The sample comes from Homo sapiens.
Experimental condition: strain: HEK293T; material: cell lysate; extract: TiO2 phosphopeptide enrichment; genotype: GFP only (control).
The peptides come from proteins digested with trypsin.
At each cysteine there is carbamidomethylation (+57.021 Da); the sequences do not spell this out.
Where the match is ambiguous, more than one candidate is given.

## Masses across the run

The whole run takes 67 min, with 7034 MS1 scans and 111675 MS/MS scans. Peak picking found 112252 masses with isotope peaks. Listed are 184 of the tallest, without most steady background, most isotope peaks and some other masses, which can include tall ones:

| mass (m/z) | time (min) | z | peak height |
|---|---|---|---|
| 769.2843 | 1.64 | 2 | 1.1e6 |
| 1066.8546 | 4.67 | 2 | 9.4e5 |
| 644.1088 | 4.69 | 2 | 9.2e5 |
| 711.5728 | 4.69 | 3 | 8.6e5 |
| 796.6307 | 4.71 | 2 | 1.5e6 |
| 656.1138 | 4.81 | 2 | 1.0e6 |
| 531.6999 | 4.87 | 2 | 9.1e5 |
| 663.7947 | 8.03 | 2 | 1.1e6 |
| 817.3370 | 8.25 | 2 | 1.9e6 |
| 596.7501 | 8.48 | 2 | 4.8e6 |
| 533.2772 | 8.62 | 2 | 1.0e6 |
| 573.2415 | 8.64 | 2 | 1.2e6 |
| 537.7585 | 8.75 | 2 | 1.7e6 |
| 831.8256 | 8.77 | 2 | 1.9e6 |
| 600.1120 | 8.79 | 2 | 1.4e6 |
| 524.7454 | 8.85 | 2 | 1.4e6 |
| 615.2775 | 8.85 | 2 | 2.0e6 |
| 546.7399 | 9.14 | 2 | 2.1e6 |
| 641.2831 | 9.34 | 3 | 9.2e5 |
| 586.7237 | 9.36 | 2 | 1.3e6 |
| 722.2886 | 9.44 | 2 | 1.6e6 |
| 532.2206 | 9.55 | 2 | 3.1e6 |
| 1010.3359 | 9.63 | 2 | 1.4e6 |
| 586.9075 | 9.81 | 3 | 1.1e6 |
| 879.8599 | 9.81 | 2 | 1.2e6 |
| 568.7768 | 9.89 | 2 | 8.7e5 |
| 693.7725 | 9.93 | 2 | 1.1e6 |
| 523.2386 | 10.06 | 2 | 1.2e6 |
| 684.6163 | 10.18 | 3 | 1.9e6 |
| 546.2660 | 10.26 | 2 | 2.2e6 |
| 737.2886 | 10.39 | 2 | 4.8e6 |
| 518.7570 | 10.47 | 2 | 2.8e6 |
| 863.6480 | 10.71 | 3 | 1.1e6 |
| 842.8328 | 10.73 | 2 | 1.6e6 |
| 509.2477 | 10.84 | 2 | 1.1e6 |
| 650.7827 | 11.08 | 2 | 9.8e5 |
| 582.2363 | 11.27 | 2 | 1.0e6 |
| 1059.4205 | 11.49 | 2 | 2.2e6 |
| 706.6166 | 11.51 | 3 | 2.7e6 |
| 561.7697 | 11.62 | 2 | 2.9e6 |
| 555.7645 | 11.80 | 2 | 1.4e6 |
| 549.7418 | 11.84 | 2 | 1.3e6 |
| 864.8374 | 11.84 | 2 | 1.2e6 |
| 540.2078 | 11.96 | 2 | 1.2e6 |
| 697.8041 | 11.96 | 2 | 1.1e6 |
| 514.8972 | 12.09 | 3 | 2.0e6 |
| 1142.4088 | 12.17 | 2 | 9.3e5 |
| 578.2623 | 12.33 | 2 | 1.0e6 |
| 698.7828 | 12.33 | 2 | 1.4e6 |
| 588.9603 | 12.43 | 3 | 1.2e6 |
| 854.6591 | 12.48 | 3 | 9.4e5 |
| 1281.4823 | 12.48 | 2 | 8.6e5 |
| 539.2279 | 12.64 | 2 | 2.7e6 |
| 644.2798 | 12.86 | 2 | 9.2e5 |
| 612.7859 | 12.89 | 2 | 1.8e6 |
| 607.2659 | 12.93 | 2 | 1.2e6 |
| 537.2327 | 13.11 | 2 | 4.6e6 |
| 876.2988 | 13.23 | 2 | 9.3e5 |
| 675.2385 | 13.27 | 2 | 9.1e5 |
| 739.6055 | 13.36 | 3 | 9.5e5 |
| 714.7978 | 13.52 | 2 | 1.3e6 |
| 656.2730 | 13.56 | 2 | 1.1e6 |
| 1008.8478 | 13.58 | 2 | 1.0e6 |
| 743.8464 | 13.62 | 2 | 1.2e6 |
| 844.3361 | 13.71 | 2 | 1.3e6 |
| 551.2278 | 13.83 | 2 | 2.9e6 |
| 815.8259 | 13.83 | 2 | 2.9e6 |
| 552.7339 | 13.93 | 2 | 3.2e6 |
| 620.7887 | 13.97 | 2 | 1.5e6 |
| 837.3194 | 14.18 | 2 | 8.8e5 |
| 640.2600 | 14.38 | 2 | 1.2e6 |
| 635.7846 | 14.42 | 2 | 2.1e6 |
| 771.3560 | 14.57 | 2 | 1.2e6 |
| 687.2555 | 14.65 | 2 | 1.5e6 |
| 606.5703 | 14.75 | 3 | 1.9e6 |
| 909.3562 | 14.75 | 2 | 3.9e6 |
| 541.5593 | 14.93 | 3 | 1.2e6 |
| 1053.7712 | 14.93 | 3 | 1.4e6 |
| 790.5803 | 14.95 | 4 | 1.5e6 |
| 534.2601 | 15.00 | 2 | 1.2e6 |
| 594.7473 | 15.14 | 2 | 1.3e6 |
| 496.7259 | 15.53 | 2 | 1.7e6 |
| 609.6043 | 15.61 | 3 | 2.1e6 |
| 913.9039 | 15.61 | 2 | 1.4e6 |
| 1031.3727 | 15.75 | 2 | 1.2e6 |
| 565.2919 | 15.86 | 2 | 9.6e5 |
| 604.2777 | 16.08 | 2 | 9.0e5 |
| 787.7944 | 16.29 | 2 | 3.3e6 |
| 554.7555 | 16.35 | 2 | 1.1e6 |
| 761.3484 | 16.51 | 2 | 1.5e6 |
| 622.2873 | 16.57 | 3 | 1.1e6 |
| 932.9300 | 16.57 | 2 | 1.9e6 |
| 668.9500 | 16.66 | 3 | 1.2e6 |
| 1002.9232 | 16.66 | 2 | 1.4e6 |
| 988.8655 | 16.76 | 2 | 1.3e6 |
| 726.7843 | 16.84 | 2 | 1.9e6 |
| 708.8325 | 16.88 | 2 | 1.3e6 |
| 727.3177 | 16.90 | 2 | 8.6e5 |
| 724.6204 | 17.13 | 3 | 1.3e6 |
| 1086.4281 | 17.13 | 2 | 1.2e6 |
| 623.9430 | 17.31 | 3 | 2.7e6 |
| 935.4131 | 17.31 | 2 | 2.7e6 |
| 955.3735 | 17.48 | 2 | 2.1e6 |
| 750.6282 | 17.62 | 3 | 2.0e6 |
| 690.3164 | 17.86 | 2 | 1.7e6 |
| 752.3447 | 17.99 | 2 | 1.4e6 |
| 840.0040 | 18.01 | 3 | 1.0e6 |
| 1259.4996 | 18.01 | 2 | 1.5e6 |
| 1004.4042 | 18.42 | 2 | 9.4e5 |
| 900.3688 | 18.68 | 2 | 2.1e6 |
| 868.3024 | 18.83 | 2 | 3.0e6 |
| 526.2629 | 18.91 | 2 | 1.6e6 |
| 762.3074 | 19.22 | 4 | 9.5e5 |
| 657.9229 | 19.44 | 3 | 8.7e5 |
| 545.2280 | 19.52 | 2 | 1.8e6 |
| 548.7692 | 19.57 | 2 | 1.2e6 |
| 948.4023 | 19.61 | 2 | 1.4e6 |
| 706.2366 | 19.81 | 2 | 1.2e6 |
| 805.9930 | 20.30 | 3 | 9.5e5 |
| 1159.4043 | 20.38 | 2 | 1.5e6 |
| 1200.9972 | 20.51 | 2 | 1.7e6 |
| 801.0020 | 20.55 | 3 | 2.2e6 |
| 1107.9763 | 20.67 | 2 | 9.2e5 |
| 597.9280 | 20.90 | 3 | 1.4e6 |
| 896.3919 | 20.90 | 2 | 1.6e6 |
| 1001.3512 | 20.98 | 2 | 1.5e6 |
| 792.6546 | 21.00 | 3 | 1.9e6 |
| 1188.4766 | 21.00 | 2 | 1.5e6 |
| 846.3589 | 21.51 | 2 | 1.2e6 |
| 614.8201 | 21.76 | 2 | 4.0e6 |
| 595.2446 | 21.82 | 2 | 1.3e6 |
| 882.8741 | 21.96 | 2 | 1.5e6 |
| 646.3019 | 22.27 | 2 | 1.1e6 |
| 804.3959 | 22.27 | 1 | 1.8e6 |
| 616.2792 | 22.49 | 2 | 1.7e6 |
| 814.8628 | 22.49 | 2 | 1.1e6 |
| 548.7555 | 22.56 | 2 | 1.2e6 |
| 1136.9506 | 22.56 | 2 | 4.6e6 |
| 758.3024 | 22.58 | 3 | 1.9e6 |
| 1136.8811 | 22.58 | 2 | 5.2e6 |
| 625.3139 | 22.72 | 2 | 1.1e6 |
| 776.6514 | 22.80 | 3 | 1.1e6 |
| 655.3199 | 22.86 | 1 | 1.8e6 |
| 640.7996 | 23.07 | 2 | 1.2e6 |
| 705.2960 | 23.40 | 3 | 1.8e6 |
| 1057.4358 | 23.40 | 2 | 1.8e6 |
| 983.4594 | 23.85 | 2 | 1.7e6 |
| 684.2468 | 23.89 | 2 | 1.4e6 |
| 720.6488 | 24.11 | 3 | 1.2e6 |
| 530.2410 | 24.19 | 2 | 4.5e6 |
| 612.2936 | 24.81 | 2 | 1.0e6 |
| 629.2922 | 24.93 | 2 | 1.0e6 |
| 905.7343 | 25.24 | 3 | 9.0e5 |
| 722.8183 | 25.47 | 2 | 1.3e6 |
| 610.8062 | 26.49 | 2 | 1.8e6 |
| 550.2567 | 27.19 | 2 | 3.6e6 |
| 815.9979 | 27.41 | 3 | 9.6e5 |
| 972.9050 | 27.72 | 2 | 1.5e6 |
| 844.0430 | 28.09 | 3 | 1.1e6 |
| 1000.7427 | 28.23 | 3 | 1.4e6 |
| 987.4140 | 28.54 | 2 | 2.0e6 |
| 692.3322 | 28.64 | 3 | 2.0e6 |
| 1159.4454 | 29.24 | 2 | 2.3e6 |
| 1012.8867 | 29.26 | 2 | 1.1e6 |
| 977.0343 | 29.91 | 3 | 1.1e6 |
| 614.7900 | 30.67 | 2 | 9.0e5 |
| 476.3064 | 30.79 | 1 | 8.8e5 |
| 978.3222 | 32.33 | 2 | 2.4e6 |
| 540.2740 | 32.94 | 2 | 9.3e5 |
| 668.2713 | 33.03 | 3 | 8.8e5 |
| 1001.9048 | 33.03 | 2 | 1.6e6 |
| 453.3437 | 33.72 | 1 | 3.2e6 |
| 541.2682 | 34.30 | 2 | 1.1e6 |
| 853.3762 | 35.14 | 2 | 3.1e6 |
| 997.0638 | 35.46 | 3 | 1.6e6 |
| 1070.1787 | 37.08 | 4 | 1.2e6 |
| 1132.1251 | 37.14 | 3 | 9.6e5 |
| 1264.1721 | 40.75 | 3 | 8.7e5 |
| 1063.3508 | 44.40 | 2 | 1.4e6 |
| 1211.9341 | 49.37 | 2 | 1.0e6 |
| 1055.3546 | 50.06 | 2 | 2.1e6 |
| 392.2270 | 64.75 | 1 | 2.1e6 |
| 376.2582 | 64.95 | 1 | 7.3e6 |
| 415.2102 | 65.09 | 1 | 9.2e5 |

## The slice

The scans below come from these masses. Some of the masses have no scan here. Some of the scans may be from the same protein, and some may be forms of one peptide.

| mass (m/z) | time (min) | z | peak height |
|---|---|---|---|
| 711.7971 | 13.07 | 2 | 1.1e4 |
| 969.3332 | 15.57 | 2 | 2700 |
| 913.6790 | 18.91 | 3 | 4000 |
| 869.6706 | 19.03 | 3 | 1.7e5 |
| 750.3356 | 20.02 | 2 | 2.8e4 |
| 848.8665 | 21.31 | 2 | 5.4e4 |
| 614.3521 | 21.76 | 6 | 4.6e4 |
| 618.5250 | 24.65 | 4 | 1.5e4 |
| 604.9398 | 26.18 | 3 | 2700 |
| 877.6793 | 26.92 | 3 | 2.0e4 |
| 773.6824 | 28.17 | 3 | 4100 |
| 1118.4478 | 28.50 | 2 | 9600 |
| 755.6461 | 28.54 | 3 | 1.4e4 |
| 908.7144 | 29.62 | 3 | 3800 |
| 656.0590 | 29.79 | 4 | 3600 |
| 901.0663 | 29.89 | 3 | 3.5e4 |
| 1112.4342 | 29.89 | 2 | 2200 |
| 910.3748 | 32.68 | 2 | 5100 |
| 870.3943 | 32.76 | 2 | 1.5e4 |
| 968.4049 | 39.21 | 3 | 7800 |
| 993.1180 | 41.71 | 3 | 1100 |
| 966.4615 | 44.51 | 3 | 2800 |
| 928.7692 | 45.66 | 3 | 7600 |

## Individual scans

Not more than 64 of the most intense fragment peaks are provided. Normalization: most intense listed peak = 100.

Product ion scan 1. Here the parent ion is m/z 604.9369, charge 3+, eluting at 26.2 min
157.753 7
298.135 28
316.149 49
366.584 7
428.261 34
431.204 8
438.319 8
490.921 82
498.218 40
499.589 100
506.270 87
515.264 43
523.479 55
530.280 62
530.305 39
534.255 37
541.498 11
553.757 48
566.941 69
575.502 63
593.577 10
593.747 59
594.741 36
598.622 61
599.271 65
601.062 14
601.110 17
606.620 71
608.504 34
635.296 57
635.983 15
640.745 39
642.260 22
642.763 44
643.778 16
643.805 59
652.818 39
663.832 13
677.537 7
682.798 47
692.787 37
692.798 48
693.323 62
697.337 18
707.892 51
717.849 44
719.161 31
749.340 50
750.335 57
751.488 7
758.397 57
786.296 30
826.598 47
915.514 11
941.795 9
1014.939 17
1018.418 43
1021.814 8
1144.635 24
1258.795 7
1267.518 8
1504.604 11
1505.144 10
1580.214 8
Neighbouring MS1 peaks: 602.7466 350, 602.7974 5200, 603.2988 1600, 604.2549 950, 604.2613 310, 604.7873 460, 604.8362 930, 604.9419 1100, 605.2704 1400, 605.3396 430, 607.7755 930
Fragment annotation: no assignments
Top candidate: unknown

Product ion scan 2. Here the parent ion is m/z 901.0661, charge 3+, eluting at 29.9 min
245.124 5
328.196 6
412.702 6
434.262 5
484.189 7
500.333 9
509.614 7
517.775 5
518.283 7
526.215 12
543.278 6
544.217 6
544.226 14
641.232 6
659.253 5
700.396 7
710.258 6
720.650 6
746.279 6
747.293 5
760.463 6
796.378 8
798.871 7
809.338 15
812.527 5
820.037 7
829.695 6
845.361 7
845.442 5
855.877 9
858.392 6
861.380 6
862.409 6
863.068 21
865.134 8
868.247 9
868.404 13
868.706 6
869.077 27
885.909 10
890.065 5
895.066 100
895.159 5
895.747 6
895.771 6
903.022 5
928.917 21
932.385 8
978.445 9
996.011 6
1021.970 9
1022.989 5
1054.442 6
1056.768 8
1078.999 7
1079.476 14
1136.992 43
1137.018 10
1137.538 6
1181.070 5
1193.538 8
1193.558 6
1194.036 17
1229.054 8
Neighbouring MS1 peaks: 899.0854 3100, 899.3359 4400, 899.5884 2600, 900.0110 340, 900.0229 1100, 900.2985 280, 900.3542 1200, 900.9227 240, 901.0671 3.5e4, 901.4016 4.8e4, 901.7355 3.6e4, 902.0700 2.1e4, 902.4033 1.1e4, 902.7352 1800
Fragment annotation:
y6-H3PO4++: 328.196
y7++: 412.702
y9++: 517.775
b5-H2O+: 526.215
b5+: 544.226
b6-H2O+: 641.232
b6+: 659.253
b7+: 746.279
b8+: 845.361
precursor-H3PO4+++: 868.404
precursor-H2O+++: 895.066
y17++: 928.917
b9+: 932.385
y18++: 978.445
y19++: 1021.970
y20++: 1079.476
y21++: 1136.992
y22++: 1193.538
y22++ iso1: 1194.036
y23++: 1229.054
Top candidate: EDALDDSVSSSSVHAS(ph)PLASS(ph)PVRK - uncertain; else EDALDDSVSSSSVHAS(ph)PLAS(ph)SPVRK - outside chance; else EDALDDSVSSSS(ph)VHASPLASS(ph)PVRK - outside chance
Source protein: E3 SUMO-protein ligase RanBP2 (RANBP2, P49792) (or a close relative), if the peptide is right

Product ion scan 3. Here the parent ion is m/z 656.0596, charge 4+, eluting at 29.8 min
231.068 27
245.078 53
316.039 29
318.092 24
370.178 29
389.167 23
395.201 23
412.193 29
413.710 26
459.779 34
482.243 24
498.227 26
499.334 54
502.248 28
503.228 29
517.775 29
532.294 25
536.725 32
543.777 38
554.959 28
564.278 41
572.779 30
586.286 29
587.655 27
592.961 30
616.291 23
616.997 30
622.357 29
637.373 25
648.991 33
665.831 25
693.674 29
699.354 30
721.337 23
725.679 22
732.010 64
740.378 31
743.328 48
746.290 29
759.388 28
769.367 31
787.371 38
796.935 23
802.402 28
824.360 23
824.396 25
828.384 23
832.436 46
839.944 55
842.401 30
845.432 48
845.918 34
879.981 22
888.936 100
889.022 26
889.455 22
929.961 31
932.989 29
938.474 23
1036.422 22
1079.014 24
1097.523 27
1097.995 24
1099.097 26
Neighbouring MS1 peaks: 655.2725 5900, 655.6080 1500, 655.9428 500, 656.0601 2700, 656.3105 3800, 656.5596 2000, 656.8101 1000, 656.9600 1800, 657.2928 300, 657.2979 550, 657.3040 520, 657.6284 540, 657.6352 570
Fragment annotation:
b2+: 245.078
int(DDS): 318.092
int(DSVS): 389.167
y4+: 499.334
y9++: 517.775
y17+++: 592.961
b7+: 746.290
y22+++: 769.367
y7+: 824.396
y17-H3PO4++: 839.944
y16++: 845.432
y17++: 888.936
y18-NH3++: 929.961
y19-H3PO4++: 932.989
y18++: 938.474
Top candidate: EDALDDSVSSSSVHASPLASS(ph)PVRK - favoured; else EDALDDSVSSSSVHASPLAS(ph)SPVRK - outside chance
Source protein: E3 SUMO-protein ligase RanBP2 (RANBP2, P49792) (or a close relative), if the peptide is right

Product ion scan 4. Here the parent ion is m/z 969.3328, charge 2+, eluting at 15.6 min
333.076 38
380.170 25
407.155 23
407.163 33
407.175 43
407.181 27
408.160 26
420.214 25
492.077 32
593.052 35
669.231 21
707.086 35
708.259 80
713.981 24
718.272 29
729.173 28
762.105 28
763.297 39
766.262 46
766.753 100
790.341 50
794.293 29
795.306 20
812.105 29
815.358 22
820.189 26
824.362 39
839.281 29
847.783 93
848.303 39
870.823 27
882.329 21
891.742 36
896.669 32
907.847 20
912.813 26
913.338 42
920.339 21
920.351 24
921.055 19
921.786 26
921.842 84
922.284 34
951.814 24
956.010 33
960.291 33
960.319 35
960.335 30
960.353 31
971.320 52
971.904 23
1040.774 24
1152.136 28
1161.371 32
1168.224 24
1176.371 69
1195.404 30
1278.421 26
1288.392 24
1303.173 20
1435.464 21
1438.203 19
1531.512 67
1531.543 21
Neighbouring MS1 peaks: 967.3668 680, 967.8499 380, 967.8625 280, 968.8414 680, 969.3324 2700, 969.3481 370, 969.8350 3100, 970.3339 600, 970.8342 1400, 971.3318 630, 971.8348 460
Fragment annotation:
b3+: 407.155
y13++: 766.262
y14-NH3++: 839.281
y14++: 847.783
precursor-H3PO4++: 920.339
y8+: 960.291
precursor-H2O++: 960.319
b8-H2O+: 960.353
y10+: 1176.371
y11-NH3+: 1288.392
y13+: 1531.512
Top candidate: NEYPEEESSDGDEDS(ph)R - uncertain; else NEYPEEESS(ph)DGDEDSR - outside chance
Source protein: Probable RNA polymerase II nuclear localization protein SLC7A6OS (SLC7A6OS, Q96CW6)

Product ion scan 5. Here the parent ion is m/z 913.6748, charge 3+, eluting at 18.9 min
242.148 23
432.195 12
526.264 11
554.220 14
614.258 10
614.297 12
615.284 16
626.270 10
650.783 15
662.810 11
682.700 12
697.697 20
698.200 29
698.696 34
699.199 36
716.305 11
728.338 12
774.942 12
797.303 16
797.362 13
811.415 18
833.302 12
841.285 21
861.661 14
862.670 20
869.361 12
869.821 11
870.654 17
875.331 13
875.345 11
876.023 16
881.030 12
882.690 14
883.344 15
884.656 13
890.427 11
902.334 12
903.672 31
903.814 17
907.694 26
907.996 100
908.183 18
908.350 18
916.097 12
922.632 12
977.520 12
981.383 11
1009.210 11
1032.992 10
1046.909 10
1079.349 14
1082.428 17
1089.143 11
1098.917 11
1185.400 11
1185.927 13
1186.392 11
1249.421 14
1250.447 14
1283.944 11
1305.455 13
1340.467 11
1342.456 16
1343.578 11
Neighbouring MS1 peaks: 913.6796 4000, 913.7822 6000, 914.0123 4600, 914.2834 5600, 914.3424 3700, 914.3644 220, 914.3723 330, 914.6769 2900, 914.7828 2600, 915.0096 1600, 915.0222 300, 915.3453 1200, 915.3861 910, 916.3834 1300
Fragment annotation: no assignments
Top candidate: unidentified

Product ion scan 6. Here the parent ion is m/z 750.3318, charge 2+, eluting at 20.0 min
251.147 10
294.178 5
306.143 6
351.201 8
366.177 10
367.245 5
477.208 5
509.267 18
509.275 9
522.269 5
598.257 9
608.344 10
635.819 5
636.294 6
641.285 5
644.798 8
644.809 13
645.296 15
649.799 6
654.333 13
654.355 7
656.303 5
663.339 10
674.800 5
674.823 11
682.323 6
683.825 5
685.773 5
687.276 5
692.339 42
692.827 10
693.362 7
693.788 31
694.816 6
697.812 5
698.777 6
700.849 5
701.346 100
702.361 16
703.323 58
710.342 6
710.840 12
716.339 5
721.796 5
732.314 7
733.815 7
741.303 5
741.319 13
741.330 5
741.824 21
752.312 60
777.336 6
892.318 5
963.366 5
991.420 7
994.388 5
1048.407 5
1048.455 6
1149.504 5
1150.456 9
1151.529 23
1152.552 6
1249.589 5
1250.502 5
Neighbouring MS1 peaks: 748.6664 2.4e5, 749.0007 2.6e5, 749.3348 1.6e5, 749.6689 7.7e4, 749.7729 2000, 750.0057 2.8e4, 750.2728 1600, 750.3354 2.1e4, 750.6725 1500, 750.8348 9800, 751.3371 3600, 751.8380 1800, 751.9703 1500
Fragment annotation:
b2+: 251.147
y2+: 294.178
int(TGF): 306.143
y3+: 351.201
b3+: 366.177
y5+: 509.275
y6+: 608.344
y13-H3PO4++: 644.798
y13++: 693.788
precursor-H3PO4++: 701.346
precursor-H2O++: 741.330
precursor-NH3++: 741.824
b8+: 892.318
b10+: 1048.407
y12-H3PO4+: 1151.529
Top candidate: LHDS(ph)SGSQVGTGFK - uncertain; else LHDSS(ph)GSQVGTGFK - outside chance; else LHDSSGS(ph)QVGTGFK - outside chance
Source protein: E3 SUMO-protein ligase RanBP2 (RANBP2, P49792)

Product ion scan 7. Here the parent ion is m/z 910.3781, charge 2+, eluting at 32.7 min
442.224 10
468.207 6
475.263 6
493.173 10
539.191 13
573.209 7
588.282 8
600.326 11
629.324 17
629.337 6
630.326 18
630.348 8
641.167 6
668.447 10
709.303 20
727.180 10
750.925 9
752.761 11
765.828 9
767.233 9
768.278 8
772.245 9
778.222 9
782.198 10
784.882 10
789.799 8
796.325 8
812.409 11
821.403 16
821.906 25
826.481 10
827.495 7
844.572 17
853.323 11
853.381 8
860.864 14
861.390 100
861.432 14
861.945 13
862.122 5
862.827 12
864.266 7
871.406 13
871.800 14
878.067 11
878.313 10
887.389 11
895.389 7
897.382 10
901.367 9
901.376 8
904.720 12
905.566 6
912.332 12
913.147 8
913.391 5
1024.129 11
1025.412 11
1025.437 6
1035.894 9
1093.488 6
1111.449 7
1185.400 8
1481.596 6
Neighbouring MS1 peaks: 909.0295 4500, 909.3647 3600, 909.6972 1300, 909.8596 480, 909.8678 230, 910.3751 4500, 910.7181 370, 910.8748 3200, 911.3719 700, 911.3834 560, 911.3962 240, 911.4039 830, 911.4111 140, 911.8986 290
Fragment annotation:
b4+: 539.191
y5+: 629.324
b6+: 709.303
y6+: 796.325
precursor-H3PO4++: 861.390
b7+: 895.389
precursor-H2O++: 901.367
y8+: 1111.449
Top candidate: TRNS(ph)GIWES(ph)PELDR - uncertain; else T(ph)RNSGIWES(ph)PELDR - outside chance
Source protein: Rho guanine nucleotide exchange factor 11 (ARHGEF11, O15085)

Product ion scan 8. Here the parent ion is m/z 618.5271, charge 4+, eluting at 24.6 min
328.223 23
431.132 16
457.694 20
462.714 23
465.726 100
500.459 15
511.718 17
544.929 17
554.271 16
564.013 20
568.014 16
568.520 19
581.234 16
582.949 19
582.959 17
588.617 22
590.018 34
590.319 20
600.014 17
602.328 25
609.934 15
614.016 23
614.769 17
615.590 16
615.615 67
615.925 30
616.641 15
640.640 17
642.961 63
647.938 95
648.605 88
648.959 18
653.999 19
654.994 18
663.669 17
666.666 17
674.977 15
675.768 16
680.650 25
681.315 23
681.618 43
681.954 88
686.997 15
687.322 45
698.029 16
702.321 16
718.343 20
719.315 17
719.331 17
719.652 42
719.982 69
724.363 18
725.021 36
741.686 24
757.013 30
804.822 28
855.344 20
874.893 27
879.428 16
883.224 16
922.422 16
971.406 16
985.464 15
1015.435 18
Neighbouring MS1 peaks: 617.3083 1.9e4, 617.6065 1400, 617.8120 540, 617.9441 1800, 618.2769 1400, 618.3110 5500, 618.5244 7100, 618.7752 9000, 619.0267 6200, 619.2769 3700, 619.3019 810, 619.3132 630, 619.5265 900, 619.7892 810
Fragment annotation:
int(LIT): 328.223
y8++: 465.726
y19++++: 568.014
precursor-H2O++++: 614.016
y15+++: 615.590
y15+++ iso1: 615.925
y16+++: 647.938
y17+++: 681.618
y17+++ iso1: 681.954
y18+++: 719.315
y19+++: 757.013
y13++: 804.822
y16-H3PO4++: 922.422
y16++: 971.406
Top candidate: DSLITPHVS(ph)RSST(ph)PRESPCGK - outside chance; else DSLITPHVSRS(ph)ST(ph)PRESPCGK - outside chance; else DSLITPHVSRSS(ph)T(ph)PRESPCGK - outside chance; else DS(ph)LIT(ph)PHVSRSSTPRESPCGK - outside chance
Source protein: E3 SUMO-protein ligase RanBP2 (RANBP2, P49792) (or a close relative), if the peptide is right

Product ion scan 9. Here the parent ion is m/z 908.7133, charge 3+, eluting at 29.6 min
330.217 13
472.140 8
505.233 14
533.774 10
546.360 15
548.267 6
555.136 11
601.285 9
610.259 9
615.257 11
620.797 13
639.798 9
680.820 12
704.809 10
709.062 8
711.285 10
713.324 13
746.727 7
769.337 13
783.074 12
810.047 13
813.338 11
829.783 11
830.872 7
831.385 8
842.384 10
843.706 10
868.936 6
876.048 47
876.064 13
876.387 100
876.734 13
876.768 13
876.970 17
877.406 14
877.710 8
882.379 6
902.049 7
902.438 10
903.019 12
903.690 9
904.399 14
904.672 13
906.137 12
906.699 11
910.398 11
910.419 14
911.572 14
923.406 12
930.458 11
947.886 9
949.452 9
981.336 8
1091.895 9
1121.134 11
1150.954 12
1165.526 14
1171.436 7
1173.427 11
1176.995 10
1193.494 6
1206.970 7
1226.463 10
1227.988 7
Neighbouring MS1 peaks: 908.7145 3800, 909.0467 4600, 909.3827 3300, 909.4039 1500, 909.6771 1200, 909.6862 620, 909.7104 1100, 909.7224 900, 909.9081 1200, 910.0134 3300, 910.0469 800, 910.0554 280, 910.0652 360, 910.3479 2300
Fragment annotation:
y9++: 533.774
y5+: 546.360
y11-H2O++: 639.798
y12-NH3++: 704.809
y12++: 713.324
y13-NH3++: 769.337
b13++: 829.783
precursor-H3PO4+++: 876.048
precursor-H3PO4+++ iso1: 876.387
precursor-NH3+++: 903.019
Top candidate: NRPDY(ph)VSEEEEDDEDFETAVKK - outside chance; else NRPDYVS(ph)EEEEDDEDFETAVKK - outside chance
Source protein: E3 SUMO-protein ligase RanBP2 (RANBP2, P49792), if the peptide is right

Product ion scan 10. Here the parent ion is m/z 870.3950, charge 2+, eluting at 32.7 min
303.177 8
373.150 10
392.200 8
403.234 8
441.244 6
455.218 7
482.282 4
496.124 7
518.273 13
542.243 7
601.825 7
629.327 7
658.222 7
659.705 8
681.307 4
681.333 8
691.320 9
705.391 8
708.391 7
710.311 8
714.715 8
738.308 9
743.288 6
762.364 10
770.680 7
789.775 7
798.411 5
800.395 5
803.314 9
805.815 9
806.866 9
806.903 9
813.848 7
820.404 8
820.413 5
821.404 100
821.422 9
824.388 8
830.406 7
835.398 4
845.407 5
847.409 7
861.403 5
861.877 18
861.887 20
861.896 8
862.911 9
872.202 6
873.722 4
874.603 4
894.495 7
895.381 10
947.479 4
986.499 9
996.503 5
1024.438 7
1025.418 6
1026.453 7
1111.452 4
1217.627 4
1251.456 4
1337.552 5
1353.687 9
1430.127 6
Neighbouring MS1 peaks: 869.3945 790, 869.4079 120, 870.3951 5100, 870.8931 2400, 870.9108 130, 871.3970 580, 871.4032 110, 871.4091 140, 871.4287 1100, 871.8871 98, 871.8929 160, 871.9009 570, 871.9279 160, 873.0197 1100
Fragment annotation:
y3+: 403.234
int(PELD): 455.218
y5+: 629.327
precursor-H3PO4++: 821.404
y7+: 845.407
precursor-NH3++: 861.877
b7+: 895.381
b8+: 1024.438
b9+: 1111.452
b11+: 1337.552
Top candidate: TRNS(ph)GIWESPELDR - favoured; else T(ph)RNSGIWESPELDR - outside chance
Source protein: Rho guanine nucleotide exchange factor 11 (ARHGEF11, O15085)

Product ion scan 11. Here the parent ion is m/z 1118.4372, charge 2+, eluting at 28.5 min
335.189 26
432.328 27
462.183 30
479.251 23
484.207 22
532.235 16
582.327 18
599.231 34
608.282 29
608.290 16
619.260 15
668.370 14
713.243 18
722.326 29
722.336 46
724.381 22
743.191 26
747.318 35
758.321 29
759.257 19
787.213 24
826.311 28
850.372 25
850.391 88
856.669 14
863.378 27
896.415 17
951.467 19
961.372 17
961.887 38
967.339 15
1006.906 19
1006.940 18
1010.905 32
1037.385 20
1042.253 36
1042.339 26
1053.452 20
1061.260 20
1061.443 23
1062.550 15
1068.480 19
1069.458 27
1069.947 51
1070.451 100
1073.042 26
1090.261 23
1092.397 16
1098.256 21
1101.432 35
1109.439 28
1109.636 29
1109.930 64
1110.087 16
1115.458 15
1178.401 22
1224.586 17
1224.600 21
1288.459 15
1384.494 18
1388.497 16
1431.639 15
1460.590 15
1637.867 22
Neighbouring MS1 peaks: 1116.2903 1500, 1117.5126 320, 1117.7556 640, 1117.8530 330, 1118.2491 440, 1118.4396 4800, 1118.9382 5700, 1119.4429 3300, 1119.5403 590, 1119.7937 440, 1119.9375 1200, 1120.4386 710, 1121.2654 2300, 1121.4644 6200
Fragment annotation:
y3+: 335.189
y5+: 479.251
y6+: 608.290
y7+: 722.336
y8+: 850.391
y16++: 961.372
y10+: 1062.550
precursor-H3PO4++: 1069.458
precursor-H2O++: 1109.439
precursor-NH3++: 1109.930
y13+: 1460.590
Top candidate: EGQWDCS(ph)ACLVQNEGSSTK - probable
Source protein: E3 SUMO-protein ligase RanBP2 (RANBP2, P49792)

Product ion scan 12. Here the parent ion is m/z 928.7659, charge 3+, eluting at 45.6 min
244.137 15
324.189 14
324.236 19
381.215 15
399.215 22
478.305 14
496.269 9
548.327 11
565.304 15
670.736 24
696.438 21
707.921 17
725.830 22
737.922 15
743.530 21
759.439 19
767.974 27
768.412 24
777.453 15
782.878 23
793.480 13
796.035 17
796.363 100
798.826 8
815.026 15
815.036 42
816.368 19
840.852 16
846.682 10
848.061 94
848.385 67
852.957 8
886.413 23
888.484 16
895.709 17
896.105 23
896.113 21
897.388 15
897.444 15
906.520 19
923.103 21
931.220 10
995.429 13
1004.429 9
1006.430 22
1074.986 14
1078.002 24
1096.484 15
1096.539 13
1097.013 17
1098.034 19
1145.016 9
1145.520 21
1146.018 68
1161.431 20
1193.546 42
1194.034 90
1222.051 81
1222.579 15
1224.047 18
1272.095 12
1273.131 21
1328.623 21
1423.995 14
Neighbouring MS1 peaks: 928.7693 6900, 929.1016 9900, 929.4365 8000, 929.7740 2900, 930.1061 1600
Fragment annotation:
b3-H2O+: 324.189
b4-H2O+: 381.215
b8-H2O+: 759.439
b8+: 777.453
y21+++: 815.036
y22+++: 848.061
b9-H2O+: 888.484
precursor-H3PO4+++: 896.113
precursor-NH3+++: 923.103
y16-H2O++: 995.429
y16++: 1004.429
y18++: 1096.484
y19++: 1145.016
y19++ iso1: 1145.520
y20++: 1193.546
y21++: 1222.051
Top candidate: ELVGPPLAETVFT(ph)PKTS(ph)PENVQDR - uncertain; else ELVGPPLAETVFTPKT(ph)S(ph)PENVQDR - outside chance; else ELVGPPLAETVFT(ph)PKT(ph)SPENVQDR - outside chance
Source protein: E3 SUMO-protein ligase RanBP2 (RANBP2, P49792)

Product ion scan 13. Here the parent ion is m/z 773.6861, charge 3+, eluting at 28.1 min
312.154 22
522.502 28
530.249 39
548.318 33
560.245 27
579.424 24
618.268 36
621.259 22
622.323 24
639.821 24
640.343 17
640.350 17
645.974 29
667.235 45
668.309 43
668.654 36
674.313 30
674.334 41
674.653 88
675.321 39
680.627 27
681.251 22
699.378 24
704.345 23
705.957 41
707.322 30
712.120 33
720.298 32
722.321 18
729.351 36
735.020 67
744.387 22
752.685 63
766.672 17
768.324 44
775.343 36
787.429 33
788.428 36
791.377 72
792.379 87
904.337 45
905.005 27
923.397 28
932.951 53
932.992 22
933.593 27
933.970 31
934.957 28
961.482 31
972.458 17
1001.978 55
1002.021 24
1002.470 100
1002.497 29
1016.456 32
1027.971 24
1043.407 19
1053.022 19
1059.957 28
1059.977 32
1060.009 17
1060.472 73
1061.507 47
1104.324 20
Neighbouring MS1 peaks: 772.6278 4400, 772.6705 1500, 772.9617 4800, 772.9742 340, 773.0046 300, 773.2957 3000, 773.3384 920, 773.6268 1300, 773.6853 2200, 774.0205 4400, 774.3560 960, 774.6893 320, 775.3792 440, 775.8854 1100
Fragment annotation:
y11++: 639.821
b7-H3PO4+: 640.343
y12++: 704.345
b7-H2O+: 720.298
y7+: 787.429
y14++: 791.377
y17++: 932.951
y18++: 1016.456
y19-CH4SO++: 1027.971
y19++: 1059.957
Top candidate: SISS(ph)PSVSSETM(ox)DKPVDLSTR - favoured; else S(ph)ISSPSVSSETM(ox)DKPVDLSTR - outside chance; else SIS(ph)SPSVSSETM(ox)DKPVDLSTR - outside chance
Source protein: E3 SUMO-protein ligase RanBP2 (RANBP2, P49792)

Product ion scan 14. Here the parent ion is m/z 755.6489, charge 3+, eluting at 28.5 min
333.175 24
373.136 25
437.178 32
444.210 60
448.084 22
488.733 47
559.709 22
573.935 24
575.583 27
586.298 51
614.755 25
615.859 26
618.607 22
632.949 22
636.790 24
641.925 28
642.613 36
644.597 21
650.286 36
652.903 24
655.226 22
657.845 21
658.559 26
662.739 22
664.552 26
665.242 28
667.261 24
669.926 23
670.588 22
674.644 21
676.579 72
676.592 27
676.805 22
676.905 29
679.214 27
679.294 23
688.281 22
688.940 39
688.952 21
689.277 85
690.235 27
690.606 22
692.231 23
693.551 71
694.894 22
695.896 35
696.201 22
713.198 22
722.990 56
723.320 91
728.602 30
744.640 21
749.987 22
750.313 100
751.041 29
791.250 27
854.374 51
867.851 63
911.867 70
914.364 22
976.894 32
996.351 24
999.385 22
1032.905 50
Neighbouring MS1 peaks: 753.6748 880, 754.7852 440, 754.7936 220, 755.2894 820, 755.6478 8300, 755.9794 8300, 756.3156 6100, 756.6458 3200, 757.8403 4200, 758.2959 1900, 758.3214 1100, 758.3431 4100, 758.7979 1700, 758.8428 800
Fragment annotation:
b5+: 444.210
y11++: 586.298
y12++: 676.805
y20+++: 688.940
y20+++ iso1: 689.277
precursor-H3PO4+++: 722.990
precursor-H3PO4+++ iso1: 723.320
y16++: 867.851
y20++: 1032.905
Top candidate: SLGGESS(ph)GGTT(ph)PVGSFHTEAAR - outside chance; else SLGGESSGGT(ph)T(ph)PVGSFHTEAAR - outside chance
Source protein: Rho guanine nucleotide exchange factor 11 (ARHGEF11, O15085), if the peptide is right

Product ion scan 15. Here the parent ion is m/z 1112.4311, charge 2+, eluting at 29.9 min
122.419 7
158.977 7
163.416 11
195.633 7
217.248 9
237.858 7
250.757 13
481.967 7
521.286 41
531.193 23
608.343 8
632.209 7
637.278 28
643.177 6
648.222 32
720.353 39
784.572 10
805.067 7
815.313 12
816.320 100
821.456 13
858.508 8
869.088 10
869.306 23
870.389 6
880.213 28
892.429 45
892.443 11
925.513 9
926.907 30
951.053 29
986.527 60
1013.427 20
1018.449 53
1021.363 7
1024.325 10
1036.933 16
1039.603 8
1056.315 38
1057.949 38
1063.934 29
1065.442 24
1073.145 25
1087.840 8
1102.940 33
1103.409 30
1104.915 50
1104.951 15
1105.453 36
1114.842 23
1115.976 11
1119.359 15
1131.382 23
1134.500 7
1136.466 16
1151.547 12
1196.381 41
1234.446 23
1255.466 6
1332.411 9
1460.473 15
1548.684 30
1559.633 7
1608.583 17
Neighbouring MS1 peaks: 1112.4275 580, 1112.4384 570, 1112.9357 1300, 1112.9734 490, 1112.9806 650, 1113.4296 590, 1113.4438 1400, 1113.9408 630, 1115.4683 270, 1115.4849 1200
Fragment annotation:
y5+: 521.286
b7-H3PO4+: 815.313
y8+: 892.443
b8-NH3+: 1056.315
precursor-H2O++: 1103.409
y10-NH3+: 1134.500
y10+: 1151.547
b10-H3PO4+: 1234.446
b10+: 1332.411
b11+: 1460.473
y13-H2O+: 1559.633
Top candidate: GQWDCS(ph)VCCVQNESSSLK - probable
Source protein: E3 SUMO-protein ligase RanBP2 (RANBP2, P49792)

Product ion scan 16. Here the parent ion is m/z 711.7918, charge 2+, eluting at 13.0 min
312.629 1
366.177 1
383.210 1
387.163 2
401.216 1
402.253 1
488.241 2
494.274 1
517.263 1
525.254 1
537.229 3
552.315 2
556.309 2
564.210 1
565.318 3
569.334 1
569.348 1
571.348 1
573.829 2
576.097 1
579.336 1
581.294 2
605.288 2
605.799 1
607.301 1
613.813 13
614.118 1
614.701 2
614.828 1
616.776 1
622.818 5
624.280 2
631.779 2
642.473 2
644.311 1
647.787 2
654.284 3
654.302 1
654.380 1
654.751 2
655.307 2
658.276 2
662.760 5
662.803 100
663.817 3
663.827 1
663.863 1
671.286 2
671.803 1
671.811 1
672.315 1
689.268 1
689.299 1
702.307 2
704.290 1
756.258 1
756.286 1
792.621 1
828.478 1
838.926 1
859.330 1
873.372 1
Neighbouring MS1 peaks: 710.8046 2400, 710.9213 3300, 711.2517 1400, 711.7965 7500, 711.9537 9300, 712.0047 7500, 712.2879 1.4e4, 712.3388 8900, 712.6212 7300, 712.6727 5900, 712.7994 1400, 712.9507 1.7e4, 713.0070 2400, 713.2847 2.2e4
Fragment annotation:
y3-H2O+: 383.210
y3+: 401.216
y10-H3PO4++: 605.288
y10++: 654.284
precursor-H3PO4++: 662.803
Top candidate: DREPHGYS(ph)PER - uncertain
Source protein: Fibrosin-1-like protein (FBRSL1, Q9HCM7), if the peptide is right

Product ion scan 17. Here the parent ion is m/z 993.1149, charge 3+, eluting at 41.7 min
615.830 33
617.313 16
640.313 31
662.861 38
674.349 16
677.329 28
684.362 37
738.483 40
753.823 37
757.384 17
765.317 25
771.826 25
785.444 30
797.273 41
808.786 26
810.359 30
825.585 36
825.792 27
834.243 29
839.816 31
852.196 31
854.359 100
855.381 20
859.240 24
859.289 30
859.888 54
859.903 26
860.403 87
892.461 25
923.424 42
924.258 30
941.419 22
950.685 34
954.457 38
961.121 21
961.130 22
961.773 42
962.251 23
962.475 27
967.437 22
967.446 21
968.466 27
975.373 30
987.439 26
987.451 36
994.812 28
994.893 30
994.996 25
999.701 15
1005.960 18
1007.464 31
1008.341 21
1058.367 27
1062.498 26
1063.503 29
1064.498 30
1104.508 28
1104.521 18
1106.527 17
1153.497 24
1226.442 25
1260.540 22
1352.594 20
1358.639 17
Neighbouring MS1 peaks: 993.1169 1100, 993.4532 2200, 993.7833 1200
Fragment annotation:
b13++: 753.823
b6+: 765.317
b14++: 810.359
y7+: 854.359
b15++: 859.903
b16++: 941.419
y8+: 967.446
precursor-NH3+++: 987.439
b17++: 1005.960
b18++: 1062.498
y11+: 1358.639
Top candidate: KKPEDS(ph)PSDDDVLIVYELT(ph)PTAEQK - uncertain; else KKPEDS(ph)PSDDDVLIVYELTPT(ph)AEQK - outside chance
Source protein: E3 SUMO-protein ligase RanBP2 (RANBP2, P49792), if the peptide is right

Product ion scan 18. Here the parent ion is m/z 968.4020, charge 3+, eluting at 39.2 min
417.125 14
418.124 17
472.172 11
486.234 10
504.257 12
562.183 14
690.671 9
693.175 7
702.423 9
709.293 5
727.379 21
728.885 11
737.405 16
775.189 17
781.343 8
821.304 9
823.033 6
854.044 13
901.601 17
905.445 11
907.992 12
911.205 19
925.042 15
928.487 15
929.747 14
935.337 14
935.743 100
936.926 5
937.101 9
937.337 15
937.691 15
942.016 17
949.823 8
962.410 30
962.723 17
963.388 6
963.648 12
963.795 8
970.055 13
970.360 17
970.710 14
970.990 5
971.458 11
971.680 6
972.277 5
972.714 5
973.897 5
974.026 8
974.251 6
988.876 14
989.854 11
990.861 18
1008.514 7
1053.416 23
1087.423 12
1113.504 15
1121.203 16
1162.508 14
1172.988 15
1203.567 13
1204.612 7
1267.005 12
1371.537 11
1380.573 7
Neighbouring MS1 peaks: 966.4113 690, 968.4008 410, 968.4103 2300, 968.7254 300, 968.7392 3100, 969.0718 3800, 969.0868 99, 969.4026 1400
Fragment annotation:
b4+: 417.125
y4-H2O+: 486.234
y4+: 504.257
b5-H2O+: 562.183
y12++: 727.379
precursor-H3PO4+++: 935.743
precursor-H2O+++: 962.410
precursor-NH3+++: 962.723
b16++: 988.876
b9+: 1053.416
y19-H3PO4++: 1113.504
y19++: 1162.508
Top candidate: DDDAYKTEDS(ph)DDIHFEPVVQMPEK - favoured
Source protein: E3 SUMO-protein ligase RanBP2 (RANBP2, P49792) (or a close relative), if the peptide is right

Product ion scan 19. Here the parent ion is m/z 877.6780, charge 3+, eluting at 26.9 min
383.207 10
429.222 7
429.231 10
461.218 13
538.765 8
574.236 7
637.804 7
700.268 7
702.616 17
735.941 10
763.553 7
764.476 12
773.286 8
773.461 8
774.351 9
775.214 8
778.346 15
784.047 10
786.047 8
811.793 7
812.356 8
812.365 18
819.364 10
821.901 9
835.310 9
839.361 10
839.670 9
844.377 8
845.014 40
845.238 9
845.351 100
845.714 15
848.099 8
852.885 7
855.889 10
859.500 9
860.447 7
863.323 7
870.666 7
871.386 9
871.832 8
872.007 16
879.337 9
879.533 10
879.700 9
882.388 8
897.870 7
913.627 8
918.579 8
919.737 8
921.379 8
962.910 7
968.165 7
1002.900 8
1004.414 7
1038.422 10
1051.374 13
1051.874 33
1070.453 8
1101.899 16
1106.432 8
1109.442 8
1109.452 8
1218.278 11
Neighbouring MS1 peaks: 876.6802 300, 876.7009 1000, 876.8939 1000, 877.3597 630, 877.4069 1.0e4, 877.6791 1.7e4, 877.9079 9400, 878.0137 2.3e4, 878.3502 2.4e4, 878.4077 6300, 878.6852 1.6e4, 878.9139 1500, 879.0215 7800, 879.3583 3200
Fragment annotation:
b4+: 429.231
y4+: 461.218
precursor-H3PO4+++: 845.014
precursor-H3PO4+++ iso1: 845.351
precursor-NH3+++: 872.007
y16++: 1051.374
y17++: 1101.899
y18-H3PO4++: 1109.452
Top candidate: DSLITPHVS(ph)RS(ph)ST(ph)PRES(ph)PCGK - outside chance; else DSLITPHVSRS(ph)S(ph)T(ph)PRES(ph)PCGK - outside chance; else DSLITPHVS(ph)RSS(ph)T(ph)PRES(ph)PCGK - outside chance; else DSLITPHVS(ph)RS(ph)S(ph)TPRES(ph)PCGK - outside chance
Source protein: E3 SUMO-protein ligase RanBP2 (RANBP2, P49792) (or a close relative), if the peptide is right

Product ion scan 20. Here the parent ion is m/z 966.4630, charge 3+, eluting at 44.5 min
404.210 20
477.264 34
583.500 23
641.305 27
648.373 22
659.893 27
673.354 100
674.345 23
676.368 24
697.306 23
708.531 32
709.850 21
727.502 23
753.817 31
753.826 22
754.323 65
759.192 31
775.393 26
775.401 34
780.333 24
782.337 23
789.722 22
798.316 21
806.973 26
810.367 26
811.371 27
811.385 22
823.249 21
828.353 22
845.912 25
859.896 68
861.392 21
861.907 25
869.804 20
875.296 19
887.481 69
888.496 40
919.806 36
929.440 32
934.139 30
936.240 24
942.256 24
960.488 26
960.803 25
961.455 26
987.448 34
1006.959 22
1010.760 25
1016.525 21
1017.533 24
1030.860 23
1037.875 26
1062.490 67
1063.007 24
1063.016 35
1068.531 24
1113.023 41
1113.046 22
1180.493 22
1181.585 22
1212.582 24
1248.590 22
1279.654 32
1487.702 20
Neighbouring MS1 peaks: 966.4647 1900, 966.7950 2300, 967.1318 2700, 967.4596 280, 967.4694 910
Fragment annotation:
y3+: 404.210
y6+: 673.354
b13++: 753.826
b14++: 810.367
b15++: 859.896
y8+: 887.481
precursor-NH3+++: 960.803
y9+: 1016.525
y9+ iso1: 1017.533
b18++: 1062.490
b19++: 1113.023
Top candidate: KKPEDS(ph)PSDDDVLIVYELTPTAEQK - favoured; else KKPEDSPS(ph)DDDVLIVYELTPTAEQK - outside chance
Source protein: E3 SUMO-protein ligase RanBP2 (RANBP2, P49792)

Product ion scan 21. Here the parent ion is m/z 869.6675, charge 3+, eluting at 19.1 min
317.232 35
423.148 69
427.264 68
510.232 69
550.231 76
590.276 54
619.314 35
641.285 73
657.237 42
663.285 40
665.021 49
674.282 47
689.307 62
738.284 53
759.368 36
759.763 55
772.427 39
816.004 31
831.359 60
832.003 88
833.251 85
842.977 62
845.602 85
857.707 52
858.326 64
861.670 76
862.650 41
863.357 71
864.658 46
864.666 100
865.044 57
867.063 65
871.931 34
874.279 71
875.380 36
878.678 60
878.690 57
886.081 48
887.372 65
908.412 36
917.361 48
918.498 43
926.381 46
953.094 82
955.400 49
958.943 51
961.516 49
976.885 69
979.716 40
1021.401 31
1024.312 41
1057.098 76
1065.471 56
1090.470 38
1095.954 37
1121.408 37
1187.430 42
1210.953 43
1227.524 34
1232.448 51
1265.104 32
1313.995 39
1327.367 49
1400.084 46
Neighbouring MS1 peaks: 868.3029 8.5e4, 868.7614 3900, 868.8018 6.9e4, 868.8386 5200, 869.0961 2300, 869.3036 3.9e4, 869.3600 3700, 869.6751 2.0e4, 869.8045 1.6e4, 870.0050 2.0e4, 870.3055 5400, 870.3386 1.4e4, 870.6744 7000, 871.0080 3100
Fragment annotation: no assignments
Top candidate: no confident match

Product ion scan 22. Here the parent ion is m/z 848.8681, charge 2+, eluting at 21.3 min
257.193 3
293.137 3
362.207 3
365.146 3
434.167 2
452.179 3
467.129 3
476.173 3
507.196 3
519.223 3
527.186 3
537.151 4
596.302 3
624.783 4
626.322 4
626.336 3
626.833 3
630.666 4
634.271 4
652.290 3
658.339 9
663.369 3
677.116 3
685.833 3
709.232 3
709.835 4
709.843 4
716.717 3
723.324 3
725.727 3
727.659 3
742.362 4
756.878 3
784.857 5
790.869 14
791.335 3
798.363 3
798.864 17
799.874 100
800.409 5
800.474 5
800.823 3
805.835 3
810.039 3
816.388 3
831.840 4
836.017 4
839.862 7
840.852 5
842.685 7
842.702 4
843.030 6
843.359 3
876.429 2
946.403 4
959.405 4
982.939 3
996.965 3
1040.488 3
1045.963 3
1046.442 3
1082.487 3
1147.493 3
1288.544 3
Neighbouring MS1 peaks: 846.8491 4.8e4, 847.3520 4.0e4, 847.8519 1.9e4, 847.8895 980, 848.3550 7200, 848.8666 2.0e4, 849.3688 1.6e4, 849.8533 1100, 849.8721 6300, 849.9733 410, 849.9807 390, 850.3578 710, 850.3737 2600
Fragment annotation:
y11++: 626.322
y12++: 709.835
y13-H3PO4++: 742.362
precursor-H3PO4++: 799.874
precursor-H2O++: 839.862
Top candidate: DYS(ph)PSRNPPEVEAR - uncertain; else DYSPS(ph)RNPPEVEAR - outside chance
Source protein: Fibrosin-1-like protein (FBRSL1, Q9HCM7), if the peptide is right

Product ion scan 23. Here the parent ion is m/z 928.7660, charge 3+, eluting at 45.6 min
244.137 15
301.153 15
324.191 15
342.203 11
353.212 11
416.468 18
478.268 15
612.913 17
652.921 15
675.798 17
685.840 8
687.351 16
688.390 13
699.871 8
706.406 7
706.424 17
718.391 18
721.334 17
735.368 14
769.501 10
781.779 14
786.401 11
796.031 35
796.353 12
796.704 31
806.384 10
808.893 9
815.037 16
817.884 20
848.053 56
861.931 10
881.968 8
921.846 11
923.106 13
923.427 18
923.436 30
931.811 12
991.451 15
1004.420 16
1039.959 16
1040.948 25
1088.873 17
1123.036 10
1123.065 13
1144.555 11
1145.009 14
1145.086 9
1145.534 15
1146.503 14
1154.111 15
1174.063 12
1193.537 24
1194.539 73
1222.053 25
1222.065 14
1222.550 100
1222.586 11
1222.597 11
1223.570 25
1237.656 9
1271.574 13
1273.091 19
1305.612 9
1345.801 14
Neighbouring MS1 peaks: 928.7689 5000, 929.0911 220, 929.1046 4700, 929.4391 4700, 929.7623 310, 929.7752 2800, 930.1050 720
Fragment annotation:
b3-H2O+: 324.191
b3+: 342.203
b5-H2O+: 478.268
y11++: 675.798
b7-H2O+: 688.390
b7+: 706.406
y21+++: 815.037
y22+++: 848.053
precursor-NH3+++: 923.106
precursor-NH3+++ iso1: 923.436
y16++: 1004.420
y17++: 1039.959
y20-H3PO4++: 1144.555
y19++: 1145.009
y20++: 1193.537
y21++: 1222.053
y22-H3PO4++: 1222.597
y22++: 1271.574
b23++: 1305.612
Top candidate: ELVGPPLAETVFT(ph)PKTS(ph)PENVQDR - uncertain; else ELVGPPLAETVFTPKT(ph)S(ph)PENVQDR - outside chance; else ELVGPPLAETVFT(ph)PKT(ph)SPENVQDR - outside chance; else ELVGPPLAET(ph)VFTPKTS(ph)PENVQDR - outside chance
Source protein: E3 SUMO-protein ligase RanBP2 (RANBP2, P49792)

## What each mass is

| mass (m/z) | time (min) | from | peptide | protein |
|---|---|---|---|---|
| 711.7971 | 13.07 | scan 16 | DREPHGYS(ph)PER (uncertain) | FBRSL1, if the peptide is right |
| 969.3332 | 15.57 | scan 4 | NEYPEEESSDGDEDS(ph)R (site uncertain) | SLC7A6OS |
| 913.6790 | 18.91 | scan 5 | unassigned | - |
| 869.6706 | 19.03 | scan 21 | unassigned | - |
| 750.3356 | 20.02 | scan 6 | LHDS(ph)SGSQVGTGFK (site uncertain) | RANBP2 |
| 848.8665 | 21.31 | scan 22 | DYS(ph)PSRNPPEVEAR (uncertain) | FBRSL1, if the peptide is right |
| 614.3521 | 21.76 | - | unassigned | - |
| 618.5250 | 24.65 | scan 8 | DSLITPHVS(ph)RSST(ph)PRESPCGK (only a guess) | RANBP2 (or a close relative), if the peptide is right |
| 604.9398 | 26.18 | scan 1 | unassigned | - |
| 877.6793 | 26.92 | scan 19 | DSLITPHVS(ph)RS(ph)ST(ph)PRES(ph)PCGK (only a guess) | RANBP2 (or a close relative), if the peptide is right |
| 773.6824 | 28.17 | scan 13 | SISS(ph)PSVSSETM(ox)DKPVDLSTR (site uncertain) | RANBP2 |
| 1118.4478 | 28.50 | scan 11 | EGQWDCS(ph)ACLVQNEGSSTK | RANBP2 |
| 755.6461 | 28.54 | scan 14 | SLGGESS(ph)GGTT(ph)PVGSFHTEAAR (only a guess) | ARHGEF11, if the peptide is right |
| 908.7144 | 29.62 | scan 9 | NRPDY(ph)VSEEEEDDEDFETAVKK (only a guess) | RANBP2, if the peptide is right |
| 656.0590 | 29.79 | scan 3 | EDALDDSVSSSSVHASPLASS(ph)PVRK (uncertain) | RANBP2 (or a close relative), if the peptide is right |
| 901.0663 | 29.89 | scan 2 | EDALDDSVSSSSVHAS(ph)PLASS(ph)PVRK (uncertain) | RANBP2 (or a close relative), if the peptide is right |
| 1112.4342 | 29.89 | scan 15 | GQWDCS(ph)VCCVQNESSSLK | RANBP2 |
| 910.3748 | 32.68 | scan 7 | TRNS(ph)GIWES(ph)PELDR (site uncertain) | ARHGEF11 |
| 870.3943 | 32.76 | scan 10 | TRNS(ph)GIWESPELDR (site uncertain) | ARHGEF11 |
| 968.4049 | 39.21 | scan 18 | DDDAYKTEDS(ph)DDIHFEPVVQMPEK (uncertain) | RANBP2 (or a close relative), if the peptide is right |
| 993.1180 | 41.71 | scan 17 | KKPEDS(ph)PSDDDVLIVYELT(ph)PTAEQK (only a guess) | RANBP2, if the peptide is right |
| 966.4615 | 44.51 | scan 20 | KKPEDS(ph)PSDDDVLIVYELTPTAEQK (site uncertain) | RANBP2 |
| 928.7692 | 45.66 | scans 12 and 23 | ELVGPPLAETVFT(ph)PKTS(ph)PENVQDR (site uncertain) | RANBP2 |

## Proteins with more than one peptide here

- Scans 6, 11, 12, 13, 15, 20 and 23: 6 peptides of E3 SUMO-protein ligase RanBP2 (RANBP2, P49792). These scans cover residues 1384-1407, 1480-1498, 1783-1800, 1829-1842, 2621-2645 and 2802-2822 of its 3224 residues. Scans 2, 3, 8, 9, 17, 18 and 19 may belong here too.